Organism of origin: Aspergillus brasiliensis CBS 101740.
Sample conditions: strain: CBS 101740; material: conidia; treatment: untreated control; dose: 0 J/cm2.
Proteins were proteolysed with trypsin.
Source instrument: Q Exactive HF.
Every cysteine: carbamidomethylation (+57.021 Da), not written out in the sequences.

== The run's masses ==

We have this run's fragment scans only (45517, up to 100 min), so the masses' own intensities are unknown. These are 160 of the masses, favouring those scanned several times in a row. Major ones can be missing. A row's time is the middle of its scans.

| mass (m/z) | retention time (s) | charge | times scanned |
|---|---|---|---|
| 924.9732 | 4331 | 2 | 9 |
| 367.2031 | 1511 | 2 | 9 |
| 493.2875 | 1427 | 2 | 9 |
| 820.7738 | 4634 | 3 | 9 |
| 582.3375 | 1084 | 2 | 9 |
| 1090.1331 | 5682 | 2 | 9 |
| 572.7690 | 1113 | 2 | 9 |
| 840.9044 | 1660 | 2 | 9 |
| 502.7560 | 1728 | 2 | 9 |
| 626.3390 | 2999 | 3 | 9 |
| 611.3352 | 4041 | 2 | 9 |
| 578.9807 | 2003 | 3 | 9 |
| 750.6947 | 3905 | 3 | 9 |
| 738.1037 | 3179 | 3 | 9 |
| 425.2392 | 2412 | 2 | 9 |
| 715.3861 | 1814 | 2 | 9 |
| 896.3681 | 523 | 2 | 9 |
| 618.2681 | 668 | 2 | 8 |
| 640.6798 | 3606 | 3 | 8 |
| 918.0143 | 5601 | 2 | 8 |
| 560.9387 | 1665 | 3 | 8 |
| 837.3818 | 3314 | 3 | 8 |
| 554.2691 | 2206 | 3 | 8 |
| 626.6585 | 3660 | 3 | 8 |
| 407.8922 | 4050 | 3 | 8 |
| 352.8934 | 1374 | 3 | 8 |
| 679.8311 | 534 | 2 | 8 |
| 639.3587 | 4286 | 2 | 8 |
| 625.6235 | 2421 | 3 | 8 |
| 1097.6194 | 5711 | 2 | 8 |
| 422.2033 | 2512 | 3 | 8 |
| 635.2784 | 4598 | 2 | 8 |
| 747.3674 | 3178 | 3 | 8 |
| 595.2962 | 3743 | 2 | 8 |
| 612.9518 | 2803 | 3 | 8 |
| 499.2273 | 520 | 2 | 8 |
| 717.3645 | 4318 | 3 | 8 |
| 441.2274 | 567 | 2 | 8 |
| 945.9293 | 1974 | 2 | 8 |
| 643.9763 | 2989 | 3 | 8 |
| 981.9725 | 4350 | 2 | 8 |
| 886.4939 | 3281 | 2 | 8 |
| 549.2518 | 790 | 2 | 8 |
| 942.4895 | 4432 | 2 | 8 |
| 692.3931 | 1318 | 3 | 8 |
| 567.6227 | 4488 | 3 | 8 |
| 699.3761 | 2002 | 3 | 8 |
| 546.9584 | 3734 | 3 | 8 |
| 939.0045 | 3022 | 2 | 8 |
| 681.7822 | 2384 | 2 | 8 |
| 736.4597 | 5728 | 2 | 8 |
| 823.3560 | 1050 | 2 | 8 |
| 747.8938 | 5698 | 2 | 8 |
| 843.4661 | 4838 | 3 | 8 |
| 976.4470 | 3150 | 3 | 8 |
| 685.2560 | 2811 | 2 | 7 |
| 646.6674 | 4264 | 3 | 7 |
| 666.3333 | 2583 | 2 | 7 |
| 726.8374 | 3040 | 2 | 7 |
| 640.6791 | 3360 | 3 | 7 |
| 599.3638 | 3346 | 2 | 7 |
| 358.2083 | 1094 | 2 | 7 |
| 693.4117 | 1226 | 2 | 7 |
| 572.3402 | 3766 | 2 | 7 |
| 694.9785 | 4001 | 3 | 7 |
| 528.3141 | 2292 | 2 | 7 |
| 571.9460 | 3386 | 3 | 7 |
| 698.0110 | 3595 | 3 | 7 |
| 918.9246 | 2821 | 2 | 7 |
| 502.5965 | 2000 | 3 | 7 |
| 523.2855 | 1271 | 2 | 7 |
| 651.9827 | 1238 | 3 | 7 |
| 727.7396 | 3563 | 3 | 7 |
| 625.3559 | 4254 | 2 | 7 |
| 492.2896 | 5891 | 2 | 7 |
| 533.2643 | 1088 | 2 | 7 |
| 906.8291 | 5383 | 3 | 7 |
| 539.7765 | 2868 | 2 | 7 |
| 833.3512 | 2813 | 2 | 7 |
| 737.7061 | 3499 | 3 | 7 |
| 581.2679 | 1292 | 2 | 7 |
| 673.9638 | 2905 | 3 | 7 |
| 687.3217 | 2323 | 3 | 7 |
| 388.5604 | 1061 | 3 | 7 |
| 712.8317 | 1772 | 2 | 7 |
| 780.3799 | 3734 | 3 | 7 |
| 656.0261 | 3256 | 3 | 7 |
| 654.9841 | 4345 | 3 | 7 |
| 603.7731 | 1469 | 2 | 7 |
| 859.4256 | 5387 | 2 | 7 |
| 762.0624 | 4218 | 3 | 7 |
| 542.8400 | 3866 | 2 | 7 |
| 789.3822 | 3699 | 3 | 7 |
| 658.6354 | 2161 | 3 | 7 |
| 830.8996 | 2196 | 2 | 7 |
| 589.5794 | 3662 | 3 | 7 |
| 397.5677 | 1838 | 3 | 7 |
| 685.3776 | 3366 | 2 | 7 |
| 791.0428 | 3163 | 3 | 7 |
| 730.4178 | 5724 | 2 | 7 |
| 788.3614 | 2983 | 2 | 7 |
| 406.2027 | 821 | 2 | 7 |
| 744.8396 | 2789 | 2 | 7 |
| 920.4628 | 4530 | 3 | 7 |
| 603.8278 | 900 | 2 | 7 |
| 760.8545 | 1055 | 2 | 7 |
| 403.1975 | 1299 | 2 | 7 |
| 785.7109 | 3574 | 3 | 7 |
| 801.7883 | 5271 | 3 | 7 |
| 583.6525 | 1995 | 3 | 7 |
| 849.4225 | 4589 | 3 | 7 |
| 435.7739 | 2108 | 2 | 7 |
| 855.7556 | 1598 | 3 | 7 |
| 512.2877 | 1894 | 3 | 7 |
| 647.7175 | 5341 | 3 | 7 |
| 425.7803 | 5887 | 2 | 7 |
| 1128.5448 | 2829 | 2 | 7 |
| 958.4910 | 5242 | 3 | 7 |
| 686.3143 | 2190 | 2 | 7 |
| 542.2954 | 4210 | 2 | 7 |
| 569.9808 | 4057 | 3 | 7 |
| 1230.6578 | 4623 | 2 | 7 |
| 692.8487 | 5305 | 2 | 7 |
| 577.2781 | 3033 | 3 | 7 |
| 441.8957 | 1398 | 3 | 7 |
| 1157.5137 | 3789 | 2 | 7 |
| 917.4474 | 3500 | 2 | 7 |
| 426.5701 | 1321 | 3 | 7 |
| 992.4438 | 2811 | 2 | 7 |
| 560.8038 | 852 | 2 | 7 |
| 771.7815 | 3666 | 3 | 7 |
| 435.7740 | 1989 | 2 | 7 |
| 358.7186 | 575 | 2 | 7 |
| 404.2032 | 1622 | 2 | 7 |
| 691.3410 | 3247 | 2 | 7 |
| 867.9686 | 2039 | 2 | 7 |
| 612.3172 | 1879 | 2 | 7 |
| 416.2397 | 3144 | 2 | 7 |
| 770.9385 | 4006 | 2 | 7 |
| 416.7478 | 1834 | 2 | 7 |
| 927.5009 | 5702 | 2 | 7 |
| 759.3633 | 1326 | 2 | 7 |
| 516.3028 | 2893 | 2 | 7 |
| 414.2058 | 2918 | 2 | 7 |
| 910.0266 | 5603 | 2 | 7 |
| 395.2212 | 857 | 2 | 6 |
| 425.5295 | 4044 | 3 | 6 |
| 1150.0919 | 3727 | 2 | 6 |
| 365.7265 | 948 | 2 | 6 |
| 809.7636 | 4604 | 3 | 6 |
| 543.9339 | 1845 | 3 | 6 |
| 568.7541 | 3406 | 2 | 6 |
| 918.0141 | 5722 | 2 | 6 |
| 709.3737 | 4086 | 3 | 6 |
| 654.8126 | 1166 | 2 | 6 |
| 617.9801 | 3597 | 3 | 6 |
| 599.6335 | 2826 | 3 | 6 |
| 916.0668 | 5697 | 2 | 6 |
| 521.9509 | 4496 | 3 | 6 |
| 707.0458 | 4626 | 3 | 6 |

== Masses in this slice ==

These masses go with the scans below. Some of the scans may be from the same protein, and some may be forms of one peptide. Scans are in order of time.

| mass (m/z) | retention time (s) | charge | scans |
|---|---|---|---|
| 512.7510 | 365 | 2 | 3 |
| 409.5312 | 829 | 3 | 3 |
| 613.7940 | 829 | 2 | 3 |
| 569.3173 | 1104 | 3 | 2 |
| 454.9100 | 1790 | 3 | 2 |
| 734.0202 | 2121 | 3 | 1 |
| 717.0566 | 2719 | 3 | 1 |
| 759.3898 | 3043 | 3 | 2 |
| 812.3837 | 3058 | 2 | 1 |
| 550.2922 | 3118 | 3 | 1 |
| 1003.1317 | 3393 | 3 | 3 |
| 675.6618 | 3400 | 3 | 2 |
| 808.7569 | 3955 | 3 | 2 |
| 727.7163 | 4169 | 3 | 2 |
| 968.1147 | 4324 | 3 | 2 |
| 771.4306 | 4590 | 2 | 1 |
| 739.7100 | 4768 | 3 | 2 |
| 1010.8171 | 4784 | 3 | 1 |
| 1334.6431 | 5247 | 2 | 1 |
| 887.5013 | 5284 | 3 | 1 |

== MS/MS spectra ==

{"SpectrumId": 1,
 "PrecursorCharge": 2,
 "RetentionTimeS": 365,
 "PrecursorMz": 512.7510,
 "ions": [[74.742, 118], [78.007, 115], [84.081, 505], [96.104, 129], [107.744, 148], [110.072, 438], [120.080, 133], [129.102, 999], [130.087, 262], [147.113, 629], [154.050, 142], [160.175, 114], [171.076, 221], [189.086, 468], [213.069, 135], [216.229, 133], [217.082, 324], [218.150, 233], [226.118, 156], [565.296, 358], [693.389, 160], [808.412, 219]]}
Ions assigned: 147.113 y1+, 218.150 y2+, 565.296 y5+, 693.389 y6+, 808.412 y7+, 217.082 b2+, 129.102 y1-H2O+, 130.087 y1-NH3+, 189.086 a2+, 84.081 immonium K-NH3, 120.080 immonium F
Proposed sequence: SEDKAEFAK
Assignment confidence: 99%

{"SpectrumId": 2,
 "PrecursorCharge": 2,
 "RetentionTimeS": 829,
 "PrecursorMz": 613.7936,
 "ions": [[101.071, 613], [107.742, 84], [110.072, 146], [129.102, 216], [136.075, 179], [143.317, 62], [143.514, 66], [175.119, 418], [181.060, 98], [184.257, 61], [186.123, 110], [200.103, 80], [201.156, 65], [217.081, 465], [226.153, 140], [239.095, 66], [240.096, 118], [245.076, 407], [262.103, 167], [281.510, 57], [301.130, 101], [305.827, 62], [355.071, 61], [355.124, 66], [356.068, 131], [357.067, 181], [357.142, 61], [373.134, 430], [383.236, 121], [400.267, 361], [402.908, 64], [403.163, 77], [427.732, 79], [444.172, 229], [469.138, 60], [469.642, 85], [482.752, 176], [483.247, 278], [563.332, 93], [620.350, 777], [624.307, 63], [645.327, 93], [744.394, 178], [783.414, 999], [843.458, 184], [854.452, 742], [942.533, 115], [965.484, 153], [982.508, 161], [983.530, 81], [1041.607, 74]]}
Ions assigned: 175.119 y1+, 400.267 y3+, 563.332 y4+, 620.350 y5+, 783.414 y6+, 854.452 y7+, 427.732 y7++, 982.508 y8+, 245.076 b2+, 373.134 b3+, 444.172 b4+, 383.236 y3-NH3+, 965.484 y8-NH3+, 483.247 y8-NH3++, 355.124 b3-H2O+, 217.081 a2+, 200.103 int QA, 226.153 int PK, 101.071 immonium Q, 136.075 immonium Y
Proposed sequence: DEQAYGYPKR
Assignment confidence: 99%
Likely co-fragmented peptide: GKVVVVTGASGPR, 2+, precursor 613.86. Ions: 186.123 b2+, 645.327 y7+, 744.394 y8+, 942.533 y10+, 1041.607 y11+

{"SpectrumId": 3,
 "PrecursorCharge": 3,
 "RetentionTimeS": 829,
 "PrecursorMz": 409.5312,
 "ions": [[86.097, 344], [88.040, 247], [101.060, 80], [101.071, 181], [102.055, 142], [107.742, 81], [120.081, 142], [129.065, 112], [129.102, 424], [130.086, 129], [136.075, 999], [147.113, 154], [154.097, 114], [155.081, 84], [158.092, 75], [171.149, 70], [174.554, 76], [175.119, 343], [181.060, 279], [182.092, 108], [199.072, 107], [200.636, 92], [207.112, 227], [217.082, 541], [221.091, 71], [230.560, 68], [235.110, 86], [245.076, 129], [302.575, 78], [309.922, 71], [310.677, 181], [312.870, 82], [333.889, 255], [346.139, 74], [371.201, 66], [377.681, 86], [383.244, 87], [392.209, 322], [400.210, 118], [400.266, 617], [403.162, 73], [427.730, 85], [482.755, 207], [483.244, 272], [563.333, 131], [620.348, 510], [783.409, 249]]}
Same neutral mass as scan 2, at another charge and at about the same time. Recurring here: that scan's b2+, y1+, y3+, y4+, y5+, y6+ and y7++.
Ions assigned: 175.119 y1+, 400.266 y3+, 200.636 y3++, 563.333 y4+, 620.348 y5+, 310.677 y5++, 783.409 y6+, 392.209 y6++, 427.730 y7++, 245.076 b2+, 158.092 y1-NH3+, 383.244 y3-NH3+, 483.244 y8-NH3++, 88.040 a1+, 217.082 a2+, 221.091 int YG, 101.071 immonium Q, 102.055 immonium E, 136.075 immonium Y
Proposed sequence: DEQAYGYPKR
Assignment confidence: 99%

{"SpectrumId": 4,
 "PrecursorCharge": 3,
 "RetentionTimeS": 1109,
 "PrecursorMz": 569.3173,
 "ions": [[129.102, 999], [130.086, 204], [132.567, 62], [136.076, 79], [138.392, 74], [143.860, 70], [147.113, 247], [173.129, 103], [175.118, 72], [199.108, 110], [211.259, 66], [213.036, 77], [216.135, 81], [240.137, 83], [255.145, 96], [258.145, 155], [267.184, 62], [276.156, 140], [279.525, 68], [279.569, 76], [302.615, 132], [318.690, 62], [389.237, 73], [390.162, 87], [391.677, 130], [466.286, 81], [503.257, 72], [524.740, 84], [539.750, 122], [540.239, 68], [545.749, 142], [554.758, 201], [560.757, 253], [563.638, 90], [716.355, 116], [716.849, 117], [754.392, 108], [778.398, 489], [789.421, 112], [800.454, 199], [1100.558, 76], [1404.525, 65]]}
Ions assigned: 147.113 y1+, 276.156 y2+, 389.237 y3+, 778.398 y6+, 789.421 y13++, 216.135 b2+, 800.454 b7+, 129.102 y1-H2O+, 130.086 y1-NH3+, 258.145 y2-H2O+, 199.108 b2-NH3+, 563.638 prec-NH3+++, 136.076 immonium Y
Proposed sequence: KSKVDELKPEYIEK
Assignment confidence: 99%

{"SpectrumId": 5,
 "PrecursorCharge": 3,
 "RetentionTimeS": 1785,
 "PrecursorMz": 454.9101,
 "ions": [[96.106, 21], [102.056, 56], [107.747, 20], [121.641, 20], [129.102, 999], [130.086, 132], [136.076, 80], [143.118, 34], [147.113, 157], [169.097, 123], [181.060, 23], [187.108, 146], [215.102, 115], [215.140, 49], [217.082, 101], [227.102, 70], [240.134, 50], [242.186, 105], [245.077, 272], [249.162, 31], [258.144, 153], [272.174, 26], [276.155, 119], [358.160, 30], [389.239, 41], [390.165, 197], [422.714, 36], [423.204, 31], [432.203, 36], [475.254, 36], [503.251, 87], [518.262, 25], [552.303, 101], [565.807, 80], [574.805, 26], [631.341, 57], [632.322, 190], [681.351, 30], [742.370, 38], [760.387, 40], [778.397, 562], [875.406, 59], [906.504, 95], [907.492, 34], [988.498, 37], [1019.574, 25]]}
Compared with scan 4, the neutral mass is about 343.22 Da lighter. The peaks in common include that scan's y1+, y2+, y3+ and y6+.
Ions assigned: 147.113 y1+, 276.155 y2+, 389.239 y3+, 552.303 y4+, 681.351 y5+, 778.397 y6+, 1019.574 y8+, 574.805 y9++, 632.322 y10++, 215.102 b2+, 129.102 y1-H2O+, 130.086 y1-NH3+, 258.144 y2-H2O+, 760.387 y6-H2O+, 565.807 y9-H2O++, 187.108 a2+, 217.082 int DE-CO, 227.102 int PE, 242.186 int LK, 245.077 int DE, 358.160 int DEL, 390.165 int PEY, 503.251 int PEYI, 518.262 int KPEY, 102.056 immonium E, 136.076 immonium Y
Proposed sequence: VDELKPEYIEK
Assignment confidence: 99%

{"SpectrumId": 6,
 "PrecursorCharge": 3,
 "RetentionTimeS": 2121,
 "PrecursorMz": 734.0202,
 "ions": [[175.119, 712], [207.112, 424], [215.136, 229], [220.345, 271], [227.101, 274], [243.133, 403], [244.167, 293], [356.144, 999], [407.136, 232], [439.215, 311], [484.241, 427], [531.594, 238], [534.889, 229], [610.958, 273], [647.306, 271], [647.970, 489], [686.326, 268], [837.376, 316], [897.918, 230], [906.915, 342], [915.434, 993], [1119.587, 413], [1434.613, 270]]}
Ions assigned: none made
Proposed sequence: unassigned

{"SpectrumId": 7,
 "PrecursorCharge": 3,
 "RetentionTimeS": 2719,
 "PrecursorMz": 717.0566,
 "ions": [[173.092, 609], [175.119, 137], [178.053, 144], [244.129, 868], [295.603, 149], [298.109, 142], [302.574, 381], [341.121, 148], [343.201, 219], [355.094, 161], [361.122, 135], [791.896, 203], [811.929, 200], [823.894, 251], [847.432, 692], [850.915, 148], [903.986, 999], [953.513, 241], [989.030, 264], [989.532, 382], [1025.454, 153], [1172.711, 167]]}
Ions assigned: 811.929 y14++, 847.432 y15++, 903.986 y16++, 953.513 y17++, 989.030 y18++, 173.092 b2+, 244.129 b3+, 343.201 b4+, 989.532 y18++ isotope
Proposed sequence: TAAVLALTEVRSEDKAEFAK
Assignment confidence: 90%

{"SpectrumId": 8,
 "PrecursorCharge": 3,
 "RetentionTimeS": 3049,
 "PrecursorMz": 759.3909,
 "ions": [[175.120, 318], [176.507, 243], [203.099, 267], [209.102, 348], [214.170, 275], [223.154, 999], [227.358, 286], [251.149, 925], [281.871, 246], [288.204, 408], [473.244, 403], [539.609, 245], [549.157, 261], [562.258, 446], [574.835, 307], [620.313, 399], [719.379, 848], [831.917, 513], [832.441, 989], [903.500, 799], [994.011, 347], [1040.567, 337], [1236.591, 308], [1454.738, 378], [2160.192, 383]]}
Ions assigned: 175.120 y1+, 473.244 y4+, 620.313 y5+, 719.379 y6+, 903.500 y8+, 1040.567 y9+, 1454.738 y13+, 831.917 y15++, 251.149 b2+, 562.258 b10++, 1236.591 b11+, 223.154 a2+, 209.102 int HA
Proposed sequence: HLYSLHAGDEIHALVFSPNR
Assignment confidence: 99%

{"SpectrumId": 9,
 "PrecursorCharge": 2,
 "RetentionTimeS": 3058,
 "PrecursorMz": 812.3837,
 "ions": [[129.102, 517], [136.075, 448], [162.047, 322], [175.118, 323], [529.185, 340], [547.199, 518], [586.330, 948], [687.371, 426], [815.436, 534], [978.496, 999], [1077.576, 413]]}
Ions assigned: 175.118 y1+, 586.330 y5+, 687.371 y6+, 815.436 y7+, 978.496 y8+, 1077.576 y9+, 547.199 b5+, 529.185 b5-H2O+, 136.075 immonium Y
Proposed sequence: (+42.01)-STSNDVYQTPLNSR
Assignment confidence: 90%

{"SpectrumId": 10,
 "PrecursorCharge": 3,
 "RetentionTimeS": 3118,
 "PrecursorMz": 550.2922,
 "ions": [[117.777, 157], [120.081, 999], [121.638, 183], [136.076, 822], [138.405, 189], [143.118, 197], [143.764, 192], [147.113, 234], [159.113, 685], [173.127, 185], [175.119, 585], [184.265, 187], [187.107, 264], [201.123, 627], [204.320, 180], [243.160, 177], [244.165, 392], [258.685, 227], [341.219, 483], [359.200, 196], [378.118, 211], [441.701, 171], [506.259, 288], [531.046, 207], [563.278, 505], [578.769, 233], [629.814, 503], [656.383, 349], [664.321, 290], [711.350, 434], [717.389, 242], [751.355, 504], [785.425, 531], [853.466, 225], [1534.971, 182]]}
Ions assigned: 175.119 y1+, 506.259 y4+, 563.278 y5+, 664.321 y6+, 751.355 y7+, 201.123 b2+, 656.383 b5+, 785.425 b6+, 359.200 y3-H2O+, 173.127 a2+
Proposed sequence: SLRLWELSTGETTR
Assignment confidence: 99%

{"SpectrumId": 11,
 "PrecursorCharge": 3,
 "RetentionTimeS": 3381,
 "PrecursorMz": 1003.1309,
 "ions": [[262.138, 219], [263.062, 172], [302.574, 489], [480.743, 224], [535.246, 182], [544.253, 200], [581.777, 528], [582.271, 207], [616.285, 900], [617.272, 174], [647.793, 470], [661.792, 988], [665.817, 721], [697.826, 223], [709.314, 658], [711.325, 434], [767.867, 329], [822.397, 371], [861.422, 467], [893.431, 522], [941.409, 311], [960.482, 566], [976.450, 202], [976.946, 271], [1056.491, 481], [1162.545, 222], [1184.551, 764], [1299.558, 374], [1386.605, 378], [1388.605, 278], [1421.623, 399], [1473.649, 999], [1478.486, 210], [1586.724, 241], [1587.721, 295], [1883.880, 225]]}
Ions assigned: 262.138 y2+, 535.246 y4+, 709.314 y6+, 822.397 y7+, 893.431 y8+, 1056.491 y9+, 1184.551 y11+, 1386.605 y13+, 1473.649 y14+, 1586.724 y15+, 861.422 b8+, 960.482 b9+, 480.743 b9++, 1162.545 b11+, 581.777 b11++, 661.792 b12++, 1421.623 b13+, 711.325 b13++, 767.867 b14++, 976.450 b19++, 976.946 b19++ isotope, 1587.721 y15+ isotope
Proposed sequence: SLEGHSHIVSDCVISSDGAYALSSSWDK
Assignment confidence: 99%

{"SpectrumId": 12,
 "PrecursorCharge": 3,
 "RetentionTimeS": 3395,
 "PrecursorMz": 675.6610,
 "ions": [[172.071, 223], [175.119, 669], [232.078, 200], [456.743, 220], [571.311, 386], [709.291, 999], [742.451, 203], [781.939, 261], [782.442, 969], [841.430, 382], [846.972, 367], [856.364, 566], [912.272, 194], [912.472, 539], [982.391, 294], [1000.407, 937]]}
Ions assigned: 175.119 y1+, 709.291 y6+, 856.364 y7+, 1000.407 y9+, 571.311 b5+, 841.430 b8+, 912.472 b9+, 456.743 b9++, 982.391 y9-H2O+, 172.071 int GN
Proposed sequence: KIDVDVGNALGSFGSTCER
Assignment confidence: 90%

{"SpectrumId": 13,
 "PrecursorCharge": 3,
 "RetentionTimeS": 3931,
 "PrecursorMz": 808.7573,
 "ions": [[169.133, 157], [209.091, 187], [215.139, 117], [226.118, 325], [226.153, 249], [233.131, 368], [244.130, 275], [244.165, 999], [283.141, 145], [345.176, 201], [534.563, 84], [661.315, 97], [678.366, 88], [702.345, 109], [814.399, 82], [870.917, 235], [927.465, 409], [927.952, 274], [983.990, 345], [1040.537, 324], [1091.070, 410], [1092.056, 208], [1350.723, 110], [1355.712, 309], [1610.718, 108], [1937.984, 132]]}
Ions assigned: 244.165 y2+, 870.917 y14++, 927.465 y15++, 983.990 y16++, 1040.537 y17++, 244.130 b2+, 345.176 b3+, 1091.070 b18++, 226.153 y2-H2O+, 226.118 b2-H2O+, 215.139 int TL
Proposed sequence: DKTLIIWNLTRDEQAYGYPK
Assignment confidence: 90%

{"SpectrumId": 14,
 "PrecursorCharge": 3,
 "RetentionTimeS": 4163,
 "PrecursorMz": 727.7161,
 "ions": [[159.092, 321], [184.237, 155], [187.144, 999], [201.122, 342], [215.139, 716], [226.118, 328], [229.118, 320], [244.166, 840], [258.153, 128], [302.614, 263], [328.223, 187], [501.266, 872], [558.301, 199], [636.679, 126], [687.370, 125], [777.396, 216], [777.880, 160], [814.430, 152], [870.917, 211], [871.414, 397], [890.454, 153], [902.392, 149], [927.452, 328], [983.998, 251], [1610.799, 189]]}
Compared with scan 13, the neutral mass is about 243.12 Da lighter. Recurring here: scan 13's y2+, y14++, y15++ and y16++.
Ions assigned: 244.166 y2+, 777.880 y13++, 870.917 y14++, 927.452 y15++, 983.998 y16++, 215.139 b2+, 328.223 b3+, 187.144 a2+, 159.092 immonium W, 871.414 y14++ isotope
Proposed sequence: TLIIWNLTRDEQAYGYPK
Assignment confidence: 90%

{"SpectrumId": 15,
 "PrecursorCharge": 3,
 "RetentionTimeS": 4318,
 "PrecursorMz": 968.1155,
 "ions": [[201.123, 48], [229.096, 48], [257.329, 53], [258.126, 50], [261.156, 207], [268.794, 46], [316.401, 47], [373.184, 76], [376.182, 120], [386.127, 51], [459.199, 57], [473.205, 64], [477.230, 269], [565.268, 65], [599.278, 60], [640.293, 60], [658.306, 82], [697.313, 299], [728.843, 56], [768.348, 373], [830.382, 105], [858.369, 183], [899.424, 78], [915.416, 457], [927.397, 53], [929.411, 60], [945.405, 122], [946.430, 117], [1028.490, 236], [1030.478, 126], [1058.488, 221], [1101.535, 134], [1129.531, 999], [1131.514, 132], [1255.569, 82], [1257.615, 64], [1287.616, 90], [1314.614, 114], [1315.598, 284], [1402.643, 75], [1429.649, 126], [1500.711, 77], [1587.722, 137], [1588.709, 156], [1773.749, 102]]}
Ions assigned: 261.156 y2+, 376.182 y3+, 477.230 y4+, 640.293 y5+, 697.313 y6+, 768.348 y7+, 915.416 y8+, 1028.490 y9+, 1257.615 y11+, 1314.614 y12+, 1429.649 y13+, 1500.711 y14+, 1587.722 y15+, 373.184 b3+, 599.278 b5+, 858.369 b7+, 945.405 b8+, 473.205 b8++, 1058.488 b9+, 1129.531 b10+, 565.268 b10++, 1315.598 b11+, 658.306 b11++, 1402.643 b12+, 1588.709 b14+, 927.397 b8-H2O+, 929.411 b17-NH3++, 1255.569 b23-NH3++, 830.382 a7+, 1101.535 a10+, 1287.616 a11+, 201.123 int SL, 258.126 int AW
Proposed sequence: SREPECVSLAWSADGQTLFAGYTDNK
Assignment confidence: 90%
Also possible: SREPECVSLAWSADGTQLFAGYTDNK, 5%
Two adjacent residues could be the other way round.

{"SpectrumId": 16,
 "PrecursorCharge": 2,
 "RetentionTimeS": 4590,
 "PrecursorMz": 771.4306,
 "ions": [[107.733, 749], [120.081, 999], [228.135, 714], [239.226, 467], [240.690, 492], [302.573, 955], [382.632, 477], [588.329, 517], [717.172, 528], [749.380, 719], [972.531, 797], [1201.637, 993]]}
Ions assigned: 588.329 y6+, 972.531 y10+, 1201.637 y12+, 228.135 b3+
Proposed sequence: GLGLTQAEALLEAGAK
Assignment confidence: 90%

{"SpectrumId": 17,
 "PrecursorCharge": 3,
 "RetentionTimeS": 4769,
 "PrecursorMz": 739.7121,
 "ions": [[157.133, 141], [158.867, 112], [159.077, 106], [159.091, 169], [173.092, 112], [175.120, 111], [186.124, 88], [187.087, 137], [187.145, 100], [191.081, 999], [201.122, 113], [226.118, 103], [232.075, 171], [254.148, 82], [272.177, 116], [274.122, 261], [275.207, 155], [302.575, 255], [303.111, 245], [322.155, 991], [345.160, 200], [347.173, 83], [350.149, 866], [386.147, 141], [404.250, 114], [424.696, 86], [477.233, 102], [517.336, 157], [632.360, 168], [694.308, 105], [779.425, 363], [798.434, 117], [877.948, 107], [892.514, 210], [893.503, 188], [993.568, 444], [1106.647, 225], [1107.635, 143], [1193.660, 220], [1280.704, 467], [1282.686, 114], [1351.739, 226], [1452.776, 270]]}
Ions assigned: 275.207 y2+, 404.250 y3+, 517.336 y4+, 632.360 y5+, 779.425 y6+, 892.514 y7+, 993.568 y8+, 1106.647 y9+, 1193.660 y10+, 1280.704 y11+, 1351.739 y12+, 1452.776 y13+, 877.948 y16++, 350.149 b2+, 694.308 b5+, 322.155 a2+, 159.077 int AS, 173.092 int AT, 201.122 int SI, 232.075 int CA, 274.122 int LC, 303.111 int CAA, 345.160 int LCA, 477.233 int TIFD, 159.091 immonium W
Proposed sequence: YWLCAATASSITIFDLEKK
Assignment confidence: 99%

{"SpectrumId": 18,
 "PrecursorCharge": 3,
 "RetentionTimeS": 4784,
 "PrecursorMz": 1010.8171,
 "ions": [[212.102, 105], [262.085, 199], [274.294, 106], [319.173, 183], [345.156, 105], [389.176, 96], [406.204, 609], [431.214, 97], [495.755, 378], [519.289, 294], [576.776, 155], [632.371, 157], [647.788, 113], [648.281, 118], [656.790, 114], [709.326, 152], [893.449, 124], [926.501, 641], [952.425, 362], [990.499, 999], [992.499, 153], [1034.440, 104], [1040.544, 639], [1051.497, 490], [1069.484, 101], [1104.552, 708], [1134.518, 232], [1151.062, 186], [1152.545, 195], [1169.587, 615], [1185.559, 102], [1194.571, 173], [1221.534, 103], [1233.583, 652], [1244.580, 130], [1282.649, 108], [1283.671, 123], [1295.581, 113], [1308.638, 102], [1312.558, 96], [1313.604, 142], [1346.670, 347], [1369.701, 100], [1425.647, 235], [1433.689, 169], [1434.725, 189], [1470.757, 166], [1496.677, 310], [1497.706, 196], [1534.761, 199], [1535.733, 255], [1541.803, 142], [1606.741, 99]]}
Ions assigned: 319.173 y3+, 406.204 y4+, 519.289 y5+, 632.371 y6+, 893.449 y8+, 990.499 y9+, 495.755 y9++, 1104.552 y10+, 1233.583 y11+, 1346.670 y12+, 1433.689 y13+, 1534.761 y14+, 709.326 b7+, 952.425 b9+, 1051.497 b10+, 1152.545 b11+, 576.776 b11++, 1312.558 b12+, 656.790 b12++, 1425.647 b13+, 1496.677 b14+, 1069.484 b20++, 389.176 y4-NH3+, 926.501 y9-CH4SO+, 1040.544 y10-CH4SO+, 1169.587 y11-CH4SO+, 1369.701 y13-CH4SO+, 1470.757 y14-CH4SO+, 1134.518 b11-H2O+, 647.788 b12-H2O++, 648.281 b12-NH3++, 212.102 int NP, 262.085 int TC, 345.156 int CLA, 431.214 int TSLE
Proposed sequence: GTLEGHNGWVTCLATSLENPNM(+15.99)LLSGSR
Assignment confidence: 99%

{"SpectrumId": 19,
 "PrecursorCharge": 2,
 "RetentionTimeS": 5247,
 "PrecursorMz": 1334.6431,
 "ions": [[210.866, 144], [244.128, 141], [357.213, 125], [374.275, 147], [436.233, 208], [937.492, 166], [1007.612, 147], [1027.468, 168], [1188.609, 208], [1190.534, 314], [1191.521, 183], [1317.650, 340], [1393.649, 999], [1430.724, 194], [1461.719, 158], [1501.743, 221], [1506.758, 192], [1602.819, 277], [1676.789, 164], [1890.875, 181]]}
Ions assigned: none made
Proposed sequence: no peptide assigned

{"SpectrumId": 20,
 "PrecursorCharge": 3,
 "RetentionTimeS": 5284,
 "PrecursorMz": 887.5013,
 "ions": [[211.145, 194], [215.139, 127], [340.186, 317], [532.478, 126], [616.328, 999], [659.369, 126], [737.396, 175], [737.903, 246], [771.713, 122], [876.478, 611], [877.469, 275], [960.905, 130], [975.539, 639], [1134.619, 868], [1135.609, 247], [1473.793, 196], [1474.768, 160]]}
Ions assigned: 616.328 y5+, 876.478 y7+, 975.539 y8+, 1134.619 b11+, 1473.793 b14+, 737.396 b14++, 211.145 int PI, 340.186 int PIE, 737.903 b14++ isotope
Proposed sequence: ASLVLIAHDVDPIELVVFLPALCR
Assignment confidence: 60%

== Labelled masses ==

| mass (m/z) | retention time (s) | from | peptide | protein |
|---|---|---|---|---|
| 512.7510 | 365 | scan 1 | SEDKAEFAK | 60S ribosomal protein L7A (A0A1L9UNP3) |
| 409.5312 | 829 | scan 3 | DEQAYGYPKR | Uncharacterized protein (A0A1L9USF9) |
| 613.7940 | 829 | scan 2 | DEQAYGYPKR | Uncharacterized protein (A0A1L9USF9) |
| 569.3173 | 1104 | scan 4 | KSKVDELKPEYIEK | Uncharacterized protein (A0A1L9USF9) |
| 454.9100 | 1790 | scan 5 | VDELKPEYIEK | Uncharacterized protein (A0A1L9USF9) |
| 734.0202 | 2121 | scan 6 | unknown | - |
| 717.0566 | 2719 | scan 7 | TAAVLALTEVRSEDKAEFAK | 60S ribosomal protein L7A (A0A1L9UNP3) |
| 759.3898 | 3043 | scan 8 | HLYSLHAGDEIHALVFSPNR | Uncharacterized protein (A0A1L9USF9) |
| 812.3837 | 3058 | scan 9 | (+42.01)-STSNDVYQTPLNSR | Adenylosuccinate lyase (A0A1L9UXE2) |
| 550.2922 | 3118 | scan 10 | SLRLWELSTGETTR | Uncharacterized protein (A0A1L9USF9) |
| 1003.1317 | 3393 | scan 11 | SLEGHSHIVSDCVISSDGAYALSSSWDK | Uncharacterized protein (A0A1L9USF9) |
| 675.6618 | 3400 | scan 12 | KIDVDVGNALGSFGSTCER | Adenylosuccinate lyase (A0A1L9UXE2) |
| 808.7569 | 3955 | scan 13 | DKTLIIWNLTRDEQAYGYPK | Uncharacterized protein (A0A1L9USF9) |
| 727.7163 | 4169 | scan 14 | TLIIWNLTRDEQAYGYPK | Uncharacterized protein (A0A1L9USF9) |
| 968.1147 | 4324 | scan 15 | SREPECVSLAWSADGQTLFAGYTDNK | Uncharacterized protein (A0A1L9USF9) |
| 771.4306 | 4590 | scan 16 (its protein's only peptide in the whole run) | GLGLTQAEALLEAGAK | Short chain dehydrogenase (A0A1L9UHH4) (rests on one peptide) |
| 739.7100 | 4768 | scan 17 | YWLCAATASSITIFDLEKK | Uncharacterized protein (A0A1L9USF9) |
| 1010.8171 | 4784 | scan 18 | GTLEGHNGWVTCLATSLENPNM(+15.99)LLSGSR | Uncharacterized protein (A0A1L9USF9) |
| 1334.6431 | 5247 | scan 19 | unknown | - |
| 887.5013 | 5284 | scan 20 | ASLVLIAHDVDPIELVVFLPALCR (uncertain) | 60S ribosomal protein L7A (A0A1L9UNP3), if the peptide is right |

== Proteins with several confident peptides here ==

- Scans 1 and 7: 2 peptides of 60S ribosomal protein L7A (ASPBRDRAFT_73682, A0A1L9UNP3). These scans cover residues 377-396 of its 442 residues. Scan 20 may belong here too.
- Scans 2, 3, 4, 5, 8, 10, 11, 13, 14, 15, 17 and 18: 11 peptides of Uncharacterized protein (ASPBRDRAFT_39823, A0A1L9USF9). These scans cover residues 9-99, 226-277 and 281-306 of its 316 residues.
- Scans 9 and 12: 2 peptides of Adenylosuccinate lyase (ASPBRDRAFT_406223, A0A1L9UXE2). These scans cover residues 2-15 and 243-261 of its 483 residues.